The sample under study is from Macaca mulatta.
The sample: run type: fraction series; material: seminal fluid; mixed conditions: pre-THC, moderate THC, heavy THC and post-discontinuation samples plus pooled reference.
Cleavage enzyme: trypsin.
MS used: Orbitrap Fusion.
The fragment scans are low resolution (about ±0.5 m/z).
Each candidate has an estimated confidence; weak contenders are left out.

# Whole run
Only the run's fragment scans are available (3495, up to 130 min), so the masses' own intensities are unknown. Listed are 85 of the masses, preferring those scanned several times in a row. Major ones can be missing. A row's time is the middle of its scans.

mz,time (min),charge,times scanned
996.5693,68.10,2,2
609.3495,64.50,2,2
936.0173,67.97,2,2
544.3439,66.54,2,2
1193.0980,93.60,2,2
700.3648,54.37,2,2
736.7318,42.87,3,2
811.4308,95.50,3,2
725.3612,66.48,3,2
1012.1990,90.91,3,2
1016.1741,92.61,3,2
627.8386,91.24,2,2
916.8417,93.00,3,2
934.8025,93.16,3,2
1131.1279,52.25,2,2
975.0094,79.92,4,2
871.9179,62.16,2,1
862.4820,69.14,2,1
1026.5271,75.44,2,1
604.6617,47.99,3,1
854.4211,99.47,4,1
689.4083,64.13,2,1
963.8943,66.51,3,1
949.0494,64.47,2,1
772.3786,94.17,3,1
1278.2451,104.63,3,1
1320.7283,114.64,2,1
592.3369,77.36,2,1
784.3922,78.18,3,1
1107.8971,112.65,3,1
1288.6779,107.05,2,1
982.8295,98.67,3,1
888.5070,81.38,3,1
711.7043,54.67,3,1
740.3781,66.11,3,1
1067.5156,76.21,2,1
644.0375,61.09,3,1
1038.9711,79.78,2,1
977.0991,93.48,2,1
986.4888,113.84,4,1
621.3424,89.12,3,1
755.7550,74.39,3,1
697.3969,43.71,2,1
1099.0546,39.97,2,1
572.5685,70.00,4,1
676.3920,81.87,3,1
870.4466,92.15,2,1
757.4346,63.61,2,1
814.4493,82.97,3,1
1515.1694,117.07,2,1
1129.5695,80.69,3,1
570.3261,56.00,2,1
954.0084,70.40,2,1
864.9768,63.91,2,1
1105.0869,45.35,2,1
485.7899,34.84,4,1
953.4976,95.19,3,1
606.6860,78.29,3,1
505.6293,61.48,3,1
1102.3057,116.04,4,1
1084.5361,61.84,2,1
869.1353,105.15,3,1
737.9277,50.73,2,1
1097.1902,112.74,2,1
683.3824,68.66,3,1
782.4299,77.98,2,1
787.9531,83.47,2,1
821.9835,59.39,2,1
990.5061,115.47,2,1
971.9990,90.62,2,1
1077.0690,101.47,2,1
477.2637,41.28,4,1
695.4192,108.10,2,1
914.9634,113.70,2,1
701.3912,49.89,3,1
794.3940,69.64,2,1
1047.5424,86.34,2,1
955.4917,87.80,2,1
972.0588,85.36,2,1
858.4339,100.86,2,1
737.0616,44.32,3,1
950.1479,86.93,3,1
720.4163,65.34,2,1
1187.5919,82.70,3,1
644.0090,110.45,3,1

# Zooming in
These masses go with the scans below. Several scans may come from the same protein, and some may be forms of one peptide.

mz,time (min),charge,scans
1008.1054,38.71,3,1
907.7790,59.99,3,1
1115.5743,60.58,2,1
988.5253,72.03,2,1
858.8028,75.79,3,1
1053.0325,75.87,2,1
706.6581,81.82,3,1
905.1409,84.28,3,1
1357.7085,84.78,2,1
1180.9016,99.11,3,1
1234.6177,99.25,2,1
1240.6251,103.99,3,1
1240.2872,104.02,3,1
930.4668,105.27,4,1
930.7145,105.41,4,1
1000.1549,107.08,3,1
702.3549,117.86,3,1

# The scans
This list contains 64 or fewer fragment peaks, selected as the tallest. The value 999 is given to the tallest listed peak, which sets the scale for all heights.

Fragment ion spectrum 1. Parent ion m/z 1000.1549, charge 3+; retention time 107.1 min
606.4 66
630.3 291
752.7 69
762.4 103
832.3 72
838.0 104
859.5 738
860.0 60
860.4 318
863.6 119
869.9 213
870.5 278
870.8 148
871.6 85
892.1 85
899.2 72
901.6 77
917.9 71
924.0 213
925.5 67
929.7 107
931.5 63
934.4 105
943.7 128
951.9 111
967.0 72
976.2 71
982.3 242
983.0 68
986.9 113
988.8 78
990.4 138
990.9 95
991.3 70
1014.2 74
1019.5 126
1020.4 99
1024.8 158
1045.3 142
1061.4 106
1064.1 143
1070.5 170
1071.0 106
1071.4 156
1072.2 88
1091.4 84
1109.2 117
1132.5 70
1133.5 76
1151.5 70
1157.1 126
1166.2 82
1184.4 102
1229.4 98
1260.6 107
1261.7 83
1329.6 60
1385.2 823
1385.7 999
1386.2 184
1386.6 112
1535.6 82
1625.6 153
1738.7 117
Interpreted peaks:
y_7 762.4
y_8 +P 859.5
y_9 +C(+57.02) 1019.5
y_10 +L 1132.5
y_11 +Q 1260.6
b_2 +(+304.21)-WD 606.4
b_4 +PE 832.3
b_5 +V 931.5
b_11 1625.6
b_12 +I 1738.7
b_12++ 869.9
b_13++ +Q 934.4
b_14++ +L 990.4
b_15++ +C(+57.02) 1070.5
b_21++ 1385.2
b_15-H2O++ 1061.4
y_9 isotope 1020.4
y_11 isotope 1261.7
Peptide call: (+304.21)-WDPEVTC(+57.02)SM(+15.99)AQIQLC(+57.02)PPPPQIPN, probability 0.90
From: Complement factor H (CFH, H9H3P6)

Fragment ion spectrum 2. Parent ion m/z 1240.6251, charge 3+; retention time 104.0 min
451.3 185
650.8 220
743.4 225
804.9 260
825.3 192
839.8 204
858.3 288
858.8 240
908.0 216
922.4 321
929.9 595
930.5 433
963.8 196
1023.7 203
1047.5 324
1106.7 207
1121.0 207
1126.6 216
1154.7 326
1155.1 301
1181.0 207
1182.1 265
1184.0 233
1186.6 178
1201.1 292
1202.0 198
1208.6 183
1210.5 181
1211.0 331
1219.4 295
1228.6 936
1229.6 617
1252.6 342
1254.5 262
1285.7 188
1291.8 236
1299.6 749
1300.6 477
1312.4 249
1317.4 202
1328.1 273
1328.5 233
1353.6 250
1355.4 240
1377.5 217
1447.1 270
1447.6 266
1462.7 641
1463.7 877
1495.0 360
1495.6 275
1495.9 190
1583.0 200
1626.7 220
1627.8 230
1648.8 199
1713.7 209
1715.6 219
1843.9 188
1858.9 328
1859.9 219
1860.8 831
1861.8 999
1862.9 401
Interpreted peaks:
y_1 +K(+304.21) 451.3
y_3 +EY 743.4
y_8 1228.6
y_9 +A 1299.6
y_10 +Y 1462.7
y_12 +SV 1648.8
y_14 +PL 1858.9
y_14++ 929.9
y_16++ +SF 1047.5
b_9 1252.6
b_13 1626.7
b_14 +S 1713.7
b_15 +F 1860.8
b_20++ 1211.0
b_15-NH3 1843.9
b_22-H2O++ 1285.7
y_8 isotope 1229.6
y_9 isotope 1300.6
y_14 isotope 1859.9
b_15 isotope 1861.8
Peptide call: (+304.21)-C(+57.02)GPPPPIDNGDTTSFPLSVYAPDSSVEYK(+304.21) selected as M+1, probability 0.55
From: Complement factor H (CFH, H9H3P6), if the peptide is right

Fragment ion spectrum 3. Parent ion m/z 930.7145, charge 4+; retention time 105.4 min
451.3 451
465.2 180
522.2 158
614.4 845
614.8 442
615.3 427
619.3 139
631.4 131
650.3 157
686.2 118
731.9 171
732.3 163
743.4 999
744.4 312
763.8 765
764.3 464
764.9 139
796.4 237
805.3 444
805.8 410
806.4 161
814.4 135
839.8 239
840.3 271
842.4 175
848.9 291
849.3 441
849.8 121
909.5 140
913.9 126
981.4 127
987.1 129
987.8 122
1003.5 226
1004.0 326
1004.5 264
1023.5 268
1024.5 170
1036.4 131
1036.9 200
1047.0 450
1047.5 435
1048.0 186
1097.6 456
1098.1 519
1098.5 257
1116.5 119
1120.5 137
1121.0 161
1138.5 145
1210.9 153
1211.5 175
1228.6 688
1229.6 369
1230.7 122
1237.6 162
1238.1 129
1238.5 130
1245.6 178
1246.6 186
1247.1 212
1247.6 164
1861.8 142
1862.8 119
Interpreted peaks:
y_1 +K(+304.21) 451.3
y_2 +Y 614.4
y_3 +E 743.4
y_4 +V 842.4
y_8 1228.6
y_8++ 614.8
y_9++ +A 650.3
y_10++ +Y 731.9
y_15++ 1004.0
y_16++ +S 1047.0
y_17++ +T 1097.6
b_1 +(+304.21)-C(+57.02) 465.2
b_2 +G 522.2
b_3 +P 619.3
b_7 1023.5
b_8 +D 1138.5
b_12++ 763.8
b_13++ +T 814.4
b_15 +SF 1861.8
b_17++ +PL 1036.9
b_20++ +SVY 1210.9
b_21++ +A 1247.1
b_14-H2O++ 848.9
b_21-H2O++ 1237.6
b_8-H2O or b_19-H2O++ 1120.5
y_3 isotope 744.4
b_7 isotope 1024.5
y_8 isotope 1229.6
b_15 isotope 1862.8
Peptide call: (+304.21)-C(+57.02)GPPPPIDN(+0.98)GDTTSFPLSVYAPDSSVEYK(+304.21), probability 0.85
From: Complement factor H (CFH, H9H3P6)

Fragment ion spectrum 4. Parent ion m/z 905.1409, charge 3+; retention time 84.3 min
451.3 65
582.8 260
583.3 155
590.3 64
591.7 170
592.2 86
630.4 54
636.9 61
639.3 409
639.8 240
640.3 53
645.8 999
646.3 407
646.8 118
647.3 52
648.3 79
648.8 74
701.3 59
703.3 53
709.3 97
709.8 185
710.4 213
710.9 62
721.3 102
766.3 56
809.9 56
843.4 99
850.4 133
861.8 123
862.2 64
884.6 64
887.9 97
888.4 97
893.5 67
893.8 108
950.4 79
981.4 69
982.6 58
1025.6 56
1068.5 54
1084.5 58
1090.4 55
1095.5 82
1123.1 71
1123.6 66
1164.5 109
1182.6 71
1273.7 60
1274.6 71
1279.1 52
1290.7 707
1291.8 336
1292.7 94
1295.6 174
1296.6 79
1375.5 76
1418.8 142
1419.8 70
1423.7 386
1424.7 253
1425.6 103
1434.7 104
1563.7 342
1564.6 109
Interpreted peaks:
y_9 1290.7
y_9++ 645.8
y_10 +Q 1418.8
y_10++ 710.4
b_3 +(+304.21)-DAV 590.3
b_4 +M 721.3
b_5 +E 850.4
b_6 +M 981.4
b_7 +N 1095.5
b_8 +S 1182.6
b_8++ 591.7
b_9 +I 1295.6
b_9++ 648.3
b_10 +Q 1423.7
b_13++ +PPK(+304.21) 1025.6
y_9-NH3 1273.7
y_9-H2O++ 636.9
b_8-H2O 1164.5
b_9-H2O++ 639.3
y_9 isotope 1291.8
b_9 isotope 1296.6
y_10 isotope 1419.8
b_10 isotope 1424.7
Peptide call: (+304.21)-DAVMEMNSIQPPK(+304.21)ETTTNV, probability 0.99
From: Solute carrier family 2, facilitated glucose transporter member 3 (LOC715795, F7GR02)

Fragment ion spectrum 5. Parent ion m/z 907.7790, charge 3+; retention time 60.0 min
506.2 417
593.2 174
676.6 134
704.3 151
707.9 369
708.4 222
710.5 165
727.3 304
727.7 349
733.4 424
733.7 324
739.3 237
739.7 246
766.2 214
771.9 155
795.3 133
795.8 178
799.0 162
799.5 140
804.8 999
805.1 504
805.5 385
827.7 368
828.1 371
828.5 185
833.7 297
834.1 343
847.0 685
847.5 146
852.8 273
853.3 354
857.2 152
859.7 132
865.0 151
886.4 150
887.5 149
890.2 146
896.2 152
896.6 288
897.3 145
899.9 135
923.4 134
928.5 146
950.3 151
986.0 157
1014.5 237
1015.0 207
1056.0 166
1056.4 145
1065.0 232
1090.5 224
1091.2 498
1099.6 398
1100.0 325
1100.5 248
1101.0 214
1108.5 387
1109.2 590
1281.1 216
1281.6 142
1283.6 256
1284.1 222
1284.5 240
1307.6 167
Interpreted peaks:
y_5 506.2
y_6 +S 593.2
y_9 +TQT 923.4
y_12 +C(+57.02)SH 1307.6
b_7++ 707.9
b_10++ +C(+57.02)SH 899.9
b_11++ +T 950.3
b_12++ +Q 1014.5
b_13++ +T 1065.0
b_14++ +S 1108.5
b_16+++ +PV 804.8
b_17+++ +S 834.1
Peptide call: (+304.21)-SK(+304.21)EQMSDC(+57.02)SHTQTSPVSGF, probability 0.70
From: Lymphocyte antigen 6 complex locus protein G5c (LY6G5C, Q863H0), if the peptide is right

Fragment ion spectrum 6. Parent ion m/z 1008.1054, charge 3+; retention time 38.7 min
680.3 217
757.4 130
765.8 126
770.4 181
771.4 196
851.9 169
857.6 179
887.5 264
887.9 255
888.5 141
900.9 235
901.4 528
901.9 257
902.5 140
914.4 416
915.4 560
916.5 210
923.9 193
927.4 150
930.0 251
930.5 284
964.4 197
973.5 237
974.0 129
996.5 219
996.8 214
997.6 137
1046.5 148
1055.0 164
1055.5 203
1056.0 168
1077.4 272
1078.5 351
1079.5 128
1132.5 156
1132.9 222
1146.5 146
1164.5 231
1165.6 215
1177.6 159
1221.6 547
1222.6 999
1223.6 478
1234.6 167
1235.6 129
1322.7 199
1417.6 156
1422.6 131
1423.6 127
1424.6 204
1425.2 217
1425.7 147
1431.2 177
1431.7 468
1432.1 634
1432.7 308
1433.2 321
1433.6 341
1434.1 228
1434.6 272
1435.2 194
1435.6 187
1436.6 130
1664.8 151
Interpreted peaks: none made
Peptide call: not identified

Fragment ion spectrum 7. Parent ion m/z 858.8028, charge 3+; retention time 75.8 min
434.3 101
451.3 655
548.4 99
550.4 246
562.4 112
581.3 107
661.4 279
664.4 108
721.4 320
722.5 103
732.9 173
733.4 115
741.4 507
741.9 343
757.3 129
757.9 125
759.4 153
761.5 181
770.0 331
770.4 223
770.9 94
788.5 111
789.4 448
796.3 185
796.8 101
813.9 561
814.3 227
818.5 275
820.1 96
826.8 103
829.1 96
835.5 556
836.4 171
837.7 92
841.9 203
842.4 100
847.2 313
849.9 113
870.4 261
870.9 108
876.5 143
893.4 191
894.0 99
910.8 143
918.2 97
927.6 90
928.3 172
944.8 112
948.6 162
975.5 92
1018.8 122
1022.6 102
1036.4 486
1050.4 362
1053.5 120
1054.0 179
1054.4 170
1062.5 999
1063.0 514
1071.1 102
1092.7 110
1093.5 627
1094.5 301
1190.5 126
Interpreted peaks:
y_1 +K(+304.21) 451.3
y_2 +V 550.4
y_3 +N 664.4
y_4 +G 721.4
y_5 +N 835.5
y_6 +L 948.6
y_11++ 741.4
y_12++ +G 770.0
y_13++ +C(+57.02) 849.9
y_14++ +S 893.4
y_17++ +QVQ 1071.1
b_2 +(+304.21)-EQ 562.4
b_3 +V 661.4
b_4 +Q 789.4
b_5 +S 876.5
b_6 +C(+57.02) 1036.4
b_7 +G 1093.5
b_8 +P 1190.5
b_11++ +PPE 757.3
b_12++ +L 813.9
b_13++ +L 870.4
b_14++ +N 927.6
b_17++ +GNV 1062.5
y_5-NH3 818.5
b_1 or y_1-NH3 434.3
y_4 isotope 722.5
y_5 isotope 836.4
b_7 isotope 1094.5
Peptide call: (+304.21)-EQVQSC(+57.02)GPPPELLNGNVK(+304.21), probability 0.99
From: Complement factor H (CFH, H9H3P6)

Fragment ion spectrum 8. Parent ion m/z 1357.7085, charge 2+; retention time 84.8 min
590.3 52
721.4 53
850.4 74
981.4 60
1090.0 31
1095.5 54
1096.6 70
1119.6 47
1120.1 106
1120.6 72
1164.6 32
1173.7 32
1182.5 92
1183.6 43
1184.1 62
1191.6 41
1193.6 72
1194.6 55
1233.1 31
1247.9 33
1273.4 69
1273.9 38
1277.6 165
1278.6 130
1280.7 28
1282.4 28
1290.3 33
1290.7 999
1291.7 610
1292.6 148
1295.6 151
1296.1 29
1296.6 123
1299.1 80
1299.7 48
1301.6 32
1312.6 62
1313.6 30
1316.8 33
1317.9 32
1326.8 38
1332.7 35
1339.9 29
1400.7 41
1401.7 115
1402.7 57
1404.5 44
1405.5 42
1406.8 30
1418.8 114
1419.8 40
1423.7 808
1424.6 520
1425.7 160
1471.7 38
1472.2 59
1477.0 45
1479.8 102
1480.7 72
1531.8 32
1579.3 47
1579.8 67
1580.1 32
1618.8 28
Interpreted peaks:
y_7 1096.6
y_8 +P 1193.6
y_9 +P 1290.7
y_10 +Q 1418.8
y_11 +I 1531.8
y_12 +S 1618.8
b_3 +(+304.21)-DAV 590.3
b_4 +M 721.4
b_5 +E 850.4
b_6 +M 981.4
b_7 +N 1095.5
b_8 +S 1182.5
b_9 +I 1295.6
b_10 +Q 1423.7
b_18++ 1299.1
y_10-H2O 1400.7
y_10-NH3 1401.7
b_8-H2O 1164.6
b_9-H2O 1277.6
b_8 isotope 1183.6
y_8 isotope 1194.6
y_9 isotope 1291.7
y_10-NH3 isotope 1402.7
y_10 isotope 1419.8
b_10 isotope 1424.6
Peptide call: (+304.21)-DAVMEMNSIQPPK(+304.21)ETTTNV selected as M+1, probability 0.90
From: Solute carrier family 2, facilitated glucose transporter member 3 (LOC715795, F7GR02)

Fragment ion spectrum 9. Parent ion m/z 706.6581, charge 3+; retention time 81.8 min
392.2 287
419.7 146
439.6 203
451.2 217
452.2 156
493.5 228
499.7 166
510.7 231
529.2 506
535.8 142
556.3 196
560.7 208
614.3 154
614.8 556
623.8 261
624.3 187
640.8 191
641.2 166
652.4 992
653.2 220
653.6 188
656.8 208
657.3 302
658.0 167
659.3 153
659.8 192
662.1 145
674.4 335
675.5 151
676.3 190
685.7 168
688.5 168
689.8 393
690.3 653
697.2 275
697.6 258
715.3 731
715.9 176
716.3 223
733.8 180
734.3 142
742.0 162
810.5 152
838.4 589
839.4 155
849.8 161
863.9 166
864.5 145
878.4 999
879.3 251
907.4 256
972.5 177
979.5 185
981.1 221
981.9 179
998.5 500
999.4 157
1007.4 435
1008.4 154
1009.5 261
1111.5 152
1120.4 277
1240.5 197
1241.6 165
Interpreted peaks:
y_3 +GC(+57.02)R 392.2
y_4 +H 529.2
y_6 +GE 715.3
y_7 +Y 878.4
y_7++ 439.6
y_8 +E 1007.4
y_9 +L 1120.4
y_9++ 560.7
y_10++ +C(+57.02) 640.8
y_11++ +W 733.8
b_3 +(+304.21)-FAE 652.4
b_4 +W 838.4
b_5 +C(+57.02) 998.5
b_6 +L 1111.5
b_7 +E 1240.5
b_11++ 863.9
b_13++ +GC(+57.02) 972.5
y_6-H2O 697.2
a_3 624.3
a_4 810.5
b_3 isotope 653.2
b_4 isotope 839.4
y_7 isotope 879.3
b_5 isotope 999.4
y_8 isotope 1008.4
b_7 isotope 1241.6
Peptide call: (+304.21)-FAEWC(+57.02)LEYGEHGC(+57.02)R, probability 0.99
From: Glutathione S-transferase LANCL1 (LANCL1, F7B2A9)

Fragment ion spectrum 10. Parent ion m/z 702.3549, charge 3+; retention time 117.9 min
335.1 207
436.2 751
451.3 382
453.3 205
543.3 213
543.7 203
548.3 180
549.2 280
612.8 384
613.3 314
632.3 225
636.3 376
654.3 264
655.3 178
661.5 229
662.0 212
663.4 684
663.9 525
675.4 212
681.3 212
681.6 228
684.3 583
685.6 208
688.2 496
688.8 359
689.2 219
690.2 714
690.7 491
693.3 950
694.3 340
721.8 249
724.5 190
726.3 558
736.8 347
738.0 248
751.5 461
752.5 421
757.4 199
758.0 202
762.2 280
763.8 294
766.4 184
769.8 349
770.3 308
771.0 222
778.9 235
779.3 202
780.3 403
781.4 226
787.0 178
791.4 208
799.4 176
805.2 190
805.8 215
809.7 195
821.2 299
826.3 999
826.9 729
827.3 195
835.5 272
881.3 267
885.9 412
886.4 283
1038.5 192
Interpreted peaks:
y_2 +C(+57.02)R 335.1
y_3 +T 436.2
y_4 +I 549.2
y_5 +S 636.3
y_6 +G 693.3
y_7 +S 780.3
y_8 +T 881.3
b_4 751.5
b_7 +TAD 1038.5
b_8++ +G 548.3
b_9++ +E 612.8
b_10++ +T 663.4
b_13++ +SGS 778.9
b_15++ +IT 885.9
b_10-H2O++ 654.3
y_6 isotope 694.3
y_7 isotope 781.4
Peptide call: (+304.21)-LGYITADGETSGSITC(+57.02)R, probability 0.99
From: Complement factor H (CFH, H9H3P6)

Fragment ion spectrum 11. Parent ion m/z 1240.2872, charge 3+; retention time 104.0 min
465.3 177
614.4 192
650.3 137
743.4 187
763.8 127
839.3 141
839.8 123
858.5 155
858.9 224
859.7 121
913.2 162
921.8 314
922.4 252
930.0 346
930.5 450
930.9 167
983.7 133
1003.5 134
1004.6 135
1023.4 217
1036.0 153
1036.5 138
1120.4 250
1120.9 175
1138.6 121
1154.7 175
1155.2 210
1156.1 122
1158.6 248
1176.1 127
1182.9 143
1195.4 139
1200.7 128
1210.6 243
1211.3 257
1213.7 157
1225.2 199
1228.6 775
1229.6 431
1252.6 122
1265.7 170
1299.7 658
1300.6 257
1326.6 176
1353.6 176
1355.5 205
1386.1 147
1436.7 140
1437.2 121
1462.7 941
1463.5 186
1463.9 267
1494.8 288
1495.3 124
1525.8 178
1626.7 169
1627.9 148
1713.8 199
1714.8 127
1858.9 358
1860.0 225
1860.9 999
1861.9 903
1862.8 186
Compared with scan 3, the neutral mass is about 0.99 Da lighter. Recurring here: scan 3's b_7, b_8, y_2, y_3, y_8 and y_9++.
Interpreted peaks:
y_2 +YK(+304.21) 614.4
y_3 +E 743.4
y_8 1228.6
y_9 +A 1299.7
y_9++ 650.3
y_10 +Y 1462.7
y_14 1858.9
y_14++ 930.5
y_15++ +F 1003.5
b_7 1023.4
b_8 +D 1138.6
b_9 +N 1252.6
b_12 +GDT 1525.8
b_13 +T 1626.7
b_14 +S 1713.8
b_15 +F 1860.9
b_17++ +PL 1036.0
y_20-H2O++ 1225.2
b_15-H2O++ 921.8
b_1 or y_5++ 465.3
b_20++ or y_8-H2O 1210.6
y_8 isotope 1229.6
y_9 isotope 1300.6
y_10 isotope 1463.5
b_14 isotope 1714.8
y_14 isotope 1860.0
b_15 isotope 1861.9
Peptide call: (+304.21)-C(+57.02)GPPPPIDNGDTTSFPLSVYAPDSSVEYK(+304.21), probability 0.99
From: Complement factor H (CFH, H9H3P6)

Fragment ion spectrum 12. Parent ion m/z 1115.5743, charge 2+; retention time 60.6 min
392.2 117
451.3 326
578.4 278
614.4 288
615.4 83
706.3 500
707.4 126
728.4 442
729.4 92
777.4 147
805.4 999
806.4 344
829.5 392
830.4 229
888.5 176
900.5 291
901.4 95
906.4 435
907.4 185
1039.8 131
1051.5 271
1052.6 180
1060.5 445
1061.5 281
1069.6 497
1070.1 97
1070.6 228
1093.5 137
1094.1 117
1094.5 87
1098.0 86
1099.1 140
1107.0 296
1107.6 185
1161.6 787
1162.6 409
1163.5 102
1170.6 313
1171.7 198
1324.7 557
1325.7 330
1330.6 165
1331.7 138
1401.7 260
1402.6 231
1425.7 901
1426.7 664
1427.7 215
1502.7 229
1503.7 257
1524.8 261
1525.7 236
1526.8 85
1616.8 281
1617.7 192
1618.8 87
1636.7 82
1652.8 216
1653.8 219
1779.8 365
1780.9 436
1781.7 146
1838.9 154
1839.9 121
Interpreted peaks:
y_1 +K(+304.21) 451.3
y_2 +Y 614.4
y_3 +N 728.4
y_4 +T 829.5
y_5 +A 900.5
y_6 +C(+57.02) 1060.5
y_7 +T 1161.6
y_8 +Y 1324.7
y_9 +T 1425.7
y_10 +V 1524.8
y_11 +Q 1652.8
y_13 +GE 1838.9
b_1 +(+304.21)-S 392.2
b_3 +GE 578.4
b_4 +Q 706.3
b_5 +V 805.4
b_6 +T 906.4
b_7 +Y 1069.6
b_8 +T 1170.6
b_9 +C(+57.02) 1330.6
b_10 +A 1401.7
b_11 +T 1502.7
b_12 +N 1616.8
b_13 +Y 1779.8
b_6-H2O 888.5
b_7-H2O 1051.5
a_5 777.4
y_2 isotope 615.4
b_4 isotope 707.4
y_3 isotope 729.4
b_5 isotope 806.4
y_4 isotope 830.4
y_5 isotope 901.4
b_6 isotope 907.4
b_7-H2O isotope 1052.6
y_6 isotope 1061.5
y_7 isotope 1162.6
b_8 isotope 1171.7
y_8 isotope 1325.7
b_9 isotope 1331.7
b_10 isotope 1402.6
y_9 isotope 1426.7
b_11 isotope 1503.7
y_10 isotope 1525.7
b_12 isotope 1617.7
y_11 isotope 1653.8
b_13 isotope 1780.9
y_13 isotope 1839.9
Peptide call: (+304.21)-SGEQVTYTC(+57.02)ATNYK(+304.21), probability 0.99
From: Complement factor H (CFH, H9H3P6)

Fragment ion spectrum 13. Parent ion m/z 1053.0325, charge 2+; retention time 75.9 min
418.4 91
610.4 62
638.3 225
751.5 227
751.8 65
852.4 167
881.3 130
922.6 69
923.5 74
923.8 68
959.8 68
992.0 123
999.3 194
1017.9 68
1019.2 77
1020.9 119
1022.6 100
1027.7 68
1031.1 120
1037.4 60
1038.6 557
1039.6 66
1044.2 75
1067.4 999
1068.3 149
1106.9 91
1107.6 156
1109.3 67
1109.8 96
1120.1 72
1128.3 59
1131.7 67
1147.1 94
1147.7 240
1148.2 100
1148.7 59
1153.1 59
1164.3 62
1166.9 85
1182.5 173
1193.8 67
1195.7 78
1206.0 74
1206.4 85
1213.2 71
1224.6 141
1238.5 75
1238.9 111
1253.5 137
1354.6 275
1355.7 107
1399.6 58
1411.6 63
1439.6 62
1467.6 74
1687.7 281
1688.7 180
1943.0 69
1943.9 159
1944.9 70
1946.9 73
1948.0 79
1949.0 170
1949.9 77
Same neutral mass as scan 10, in a different charge state, but 42 min earlier. Shared peaks include that scan's b_4, b_7 and y_8.
Interpreted peaks:
y_8 881.3
y_10 +GE 1067.4
y_11 +D 1182.5
y_12 +A 1253.5
y_13 +T 1354.6
y_14 +I 1467.6
y_16 +GY 1687.7
b_1 +(+304.21)-L 418.4
b_3 +GY 638.3
b_4 +I 751.5
b_5 +T 852.4
b_6 +A 923.5
b_7 +D 1038.6
b_9 +GE 1224.6
y_11-H2O 1164.3
a_3 610.4
precursor-H2O++ 1044.2
b_7 isotope 1039.6
y_10 isotope 1068.3
y_13 isotope 1355.7
y_16 isotope 1688.7
Peptide call: (+304.21)-LGYITADGETSGSITC(+57.02)R, probability 0.90
From: Complement factor H (CFH, H9H3P6)

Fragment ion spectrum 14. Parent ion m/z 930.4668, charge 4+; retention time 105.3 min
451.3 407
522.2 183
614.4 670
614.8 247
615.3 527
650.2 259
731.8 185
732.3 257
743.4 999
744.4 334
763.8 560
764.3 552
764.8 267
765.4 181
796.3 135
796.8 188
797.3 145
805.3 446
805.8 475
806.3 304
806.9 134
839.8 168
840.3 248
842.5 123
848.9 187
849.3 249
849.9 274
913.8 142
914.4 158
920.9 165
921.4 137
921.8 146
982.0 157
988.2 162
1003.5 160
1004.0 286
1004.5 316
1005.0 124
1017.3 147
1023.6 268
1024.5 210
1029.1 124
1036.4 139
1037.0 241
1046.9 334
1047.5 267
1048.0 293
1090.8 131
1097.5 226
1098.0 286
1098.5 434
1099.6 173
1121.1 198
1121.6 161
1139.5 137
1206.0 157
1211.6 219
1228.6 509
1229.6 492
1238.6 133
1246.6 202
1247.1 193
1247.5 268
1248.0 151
The same neutral mass as scan 11, at another charge. The peaks in common include scan 11's b_7, y_2, y_3 and y_8.
Interpreted peaks:
y_1 +K(+304.21) 451.3
y_2 +Y 614.4
y_3 +E 743.4
y_4 +V 842.5
y_8 1228.6
y_8++ 614.8
y_10++ +YA 731.8
y_15++ 1004.0
y_16++ +S 1046.9
y_17++ +T 1097.5
b_2 +(+304.21)-C(+57.02)G 522.2
b_7 1023.6
b_21++ 1246.6
y_8-NH3 1211.6
y_3 isotope 744.4
b_7 isotope 1024.5
y_8 isotope 1229.6
Peptide call: (+304.21)-C(+57.02)GPPPPIDNGDTTSFPLSVYAPDSSVEYK(+304.21), probability 0.90
From: Complement factor H (CFH, H9H3P6)

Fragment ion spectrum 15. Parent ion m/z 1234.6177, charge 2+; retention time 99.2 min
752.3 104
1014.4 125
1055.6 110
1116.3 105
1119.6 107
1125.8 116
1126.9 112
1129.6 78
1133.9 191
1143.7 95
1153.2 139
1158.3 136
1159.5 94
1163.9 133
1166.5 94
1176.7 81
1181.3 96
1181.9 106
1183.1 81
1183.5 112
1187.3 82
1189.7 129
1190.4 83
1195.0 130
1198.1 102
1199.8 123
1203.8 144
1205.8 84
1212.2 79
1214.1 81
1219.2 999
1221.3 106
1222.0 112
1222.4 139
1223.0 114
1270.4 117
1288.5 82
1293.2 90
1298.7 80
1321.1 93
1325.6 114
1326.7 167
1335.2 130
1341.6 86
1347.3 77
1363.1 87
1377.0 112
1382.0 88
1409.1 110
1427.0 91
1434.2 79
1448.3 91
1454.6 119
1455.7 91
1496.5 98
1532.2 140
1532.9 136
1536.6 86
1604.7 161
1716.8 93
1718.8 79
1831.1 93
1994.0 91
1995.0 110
Interpreted peaks:
y_11 1325.6
y_12 +E 1454.6
y_16 1994.0
b_6 1014.4
b_7 +E 1143.7
b_11 1604.7
b_8-NH3 1183.5
y_12 isotope 1455.7
y_16 isotope 1995.0
Peptide call: (+304.21)-AVYTC(+57.02)N(+0.98)EGYQLLGEINYR, probability 0.45 or (+304.21)-AVYTC(+57.02)NEGYQLLGEIN(+0.98)YR, probability 0.10
The fragments leave the site open.
From: Complement factor H (CFH, H9H3P6), if the peptide is right

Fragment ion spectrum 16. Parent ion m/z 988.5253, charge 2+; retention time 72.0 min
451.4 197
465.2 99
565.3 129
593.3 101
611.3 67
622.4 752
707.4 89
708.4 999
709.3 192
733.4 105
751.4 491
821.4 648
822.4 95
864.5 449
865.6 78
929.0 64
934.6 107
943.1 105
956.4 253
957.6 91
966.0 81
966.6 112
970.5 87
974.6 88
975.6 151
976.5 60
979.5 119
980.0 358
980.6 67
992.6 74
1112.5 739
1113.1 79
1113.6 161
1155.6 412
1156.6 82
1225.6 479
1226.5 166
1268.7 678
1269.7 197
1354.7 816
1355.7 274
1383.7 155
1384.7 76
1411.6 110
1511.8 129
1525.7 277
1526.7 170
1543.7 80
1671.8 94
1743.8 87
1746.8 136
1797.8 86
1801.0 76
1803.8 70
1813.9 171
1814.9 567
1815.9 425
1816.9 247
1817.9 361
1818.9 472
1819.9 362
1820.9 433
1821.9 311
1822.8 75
Interpreted peaks:
y_1 +K(+304.21) 451.4
y_3 +GN 622.4
y_4 +E 751.4
y_5 +L 864.5
y_6 +Q 992.6
y_7 +Y 1155.6
y_8 +L 1268.7
y_9 +D 1383.7
y_10 +Q 1511.8
b_1 +(+304.21)-C(+57.02) 465.2
b_2 +Q 593.3
b_3 +D 708.4
b_4 +L 821.4
b_6 +YQ 1112.5
b_7 +L 1225.6
b_8 +E 1354.7
b_9 +G 1411.6
b_10 +N 1525.7
y_4-H2O 733.4
y_6-H2O 974.6
y_6-NH3 975.6
b_5-H2O 966.6
a_2 or y_2 565.3
precursor-H2O++ 979.5
b_3 isotope 709.3
b_4 isotope 822.4
y_5 isotope 865.6
y_6-NH3 isotope 976.5
y_7 isotope 1156.6
b_7 isotope 1226.5
y_8 isotope 1269.7
b_8 isotope 1355.7
y_9 isotope 1384.7
b_10 isotope 1526.7
Peptide call: (+304.21)-C(+57.02)QDLYQLEGNK(+304.21), probability 0.99
From: Complement factor H (CFH, H9H3P6)

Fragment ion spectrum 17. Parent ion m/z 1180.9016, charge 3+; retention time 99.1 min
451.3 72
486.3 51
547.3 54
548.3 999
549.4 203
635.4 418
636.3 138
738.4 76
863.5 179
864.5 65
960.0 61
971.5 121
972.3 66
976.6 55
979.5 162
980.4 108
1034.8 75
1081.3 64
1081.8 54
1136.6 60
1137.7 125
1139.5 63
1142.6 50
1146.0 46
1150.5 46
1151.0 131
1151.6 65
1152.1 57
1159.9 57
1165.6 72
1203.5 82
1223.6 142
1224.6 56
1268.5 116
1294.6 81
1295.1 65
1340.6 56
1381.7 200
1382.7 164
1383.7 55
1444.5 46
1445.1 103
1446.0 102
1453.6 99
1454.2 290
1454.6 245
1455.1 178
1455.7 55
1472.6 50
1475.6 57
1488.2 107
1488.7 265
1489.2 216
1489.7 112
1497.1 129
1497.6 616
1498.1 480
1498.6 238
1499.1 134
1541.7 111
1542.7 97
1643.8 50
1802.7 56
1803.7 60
Interpreted peaks:
y_1 +K(+304.21) 451.3
y_2 +P 548.3
y_3 +S 635.4
y_5 +DL 863.5
y_6 +I 976.6
y_7 +C(+57.02) 1136.6
y_8 +S 1223.6
y_23++ 1489.2
b_7 979.5
b_8 +C(+57.02) 1139.5
b_9 +E 1268.5
b_10 +L 1381.7
b_11 +C(+57.02) 1541.7
b_13 +TC(+57.02) 1802.7
b_18++ 1159.9
b_19++ +S 1203.5
b_23++ 1453.6
b_24++ +S 1497.6
b_18-H2O++ 1150.5
b_23-H2O++ 1444.5
b_24-H2O++ 1488.2
y_2 isotope 549.4
y_3 isotope 636.3
y_5 isotope 864.5
b_7 isotope 980.4
y_8 isotope 1224.6
b_10 isotope 1382.7
b_11 isotope 1542.7
b_13 isotope 1803.7
Peptide call: (+304.21)-ASTSTNIC(+57.02)ELC(+57.02)TC(+57.02)GDETLSC(+57.02)IDLSPK(+304.21), probability 0.99
From: LRRC37A/B like protein 1 C-terminal domain-containing protein (LOC716147, A0A5F8A484)

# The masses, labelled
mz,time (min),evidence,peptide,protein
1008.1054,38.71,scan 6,unknown,-
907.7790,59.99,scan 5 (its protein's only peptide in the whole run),(+304.21)-SK(+304.21)EQMSDC(+57.02)SHTQTSPVSGF (uncertain),"LY6G5C, if the peptide is right (rests on one peptide)"
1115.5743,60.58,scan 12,(+304.21)-SGEQVTYTC(+57.02)ATNYK(+304.21),CFH
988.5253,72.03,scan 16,(+304.21)-C(+57.02)QDLYQLEGNK(+304.21),CFH
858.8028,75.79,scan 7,(+304.21)-EQVQSC(+57.02)GPPPELLNGNVK(+304.21),CFH
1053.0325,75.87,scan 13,(+304.21)-LGYITADGETSGSITC(+57.02)R,CFH
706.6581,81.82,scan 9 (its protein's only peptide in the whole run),(+304.21)-FAEWC(+57.02)LEYGEHGC(+57.02)R,LANCL1 (rests on one peptide)
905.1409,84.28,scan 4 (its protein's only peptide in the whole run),(+304.21)-DAVMEMNSIQPPK(+304.21)ETTTNV,"Solute carrier family 2, facilitated glucose transporter member 3 (F7GR02) (rests on one peptide)"
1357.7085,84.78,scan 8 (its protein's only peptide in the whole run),(+304.21)-DAVMEMNSIQPPK(+304.21)ETTTNV selected as M+1,"Solute carrier family 2, facilitated glucose transporter member 3 (F7GR02) (rests on one peptide)"
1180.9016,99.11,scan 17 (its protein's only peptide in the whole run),(+304.21)-ASTSTNIC(+57.02)ELC(+57.02)TC(+57.02)GDETLSC(+57.02)IDLSPK(+304.21),LRRC37A/B like protein 1 C-terminal domain-containing protein (A0A5F8A484) (rests on one peptide)
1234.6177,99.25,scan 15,(+304.21)-AVYTC(+57.02)N(+0.98)EGYQLLGEINYR (only a guess),"CFH, if the peptide is right"
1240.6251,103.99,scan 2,(+304.21)-C(+57.02)GPPPPIDNGDTTSFPLSVYAPDSSVEYK(+304.21) selected as M+1 (uncertain),"CFH, if the peptide is right"
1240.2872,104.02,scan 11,(+304.21)-C(+57.02)GPPPPIDNGDTTSFPLSVYAPDSSVEYK(+304.21),CFH
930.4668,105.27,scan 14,(+304.21)-C(+57.02)GPPPPIDNGDTTSFPLSVYAPDSSVEYK(+304.21),CFH
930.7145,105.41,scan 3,(+304.21)-C(+57.02)GPPPPIDN(+0.98)GDTTSFPLSVYAPDSSVEYK(+304.21),CFH
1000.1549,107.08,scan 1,(+304.21)-WDPEVTC(+57.02)SM(+15.99)AQIQLC(+57.02)PPPPQIPN,CFH
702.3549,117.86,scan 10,(+304.21)-LGYITADGETSGSITC(+57.02)R,CFH

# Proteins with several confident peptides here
- Scans 1, 3, 7, 10, 11, 12, 13, 14 and 16: 6 peptides of Complement factor H (CFH, H9H3P6). These scans cover residues 479-495, 625-642, 797-819, 1010-1023 and 1109-1148 of its 1235 residues. Scans 2 and 15 may belong here too.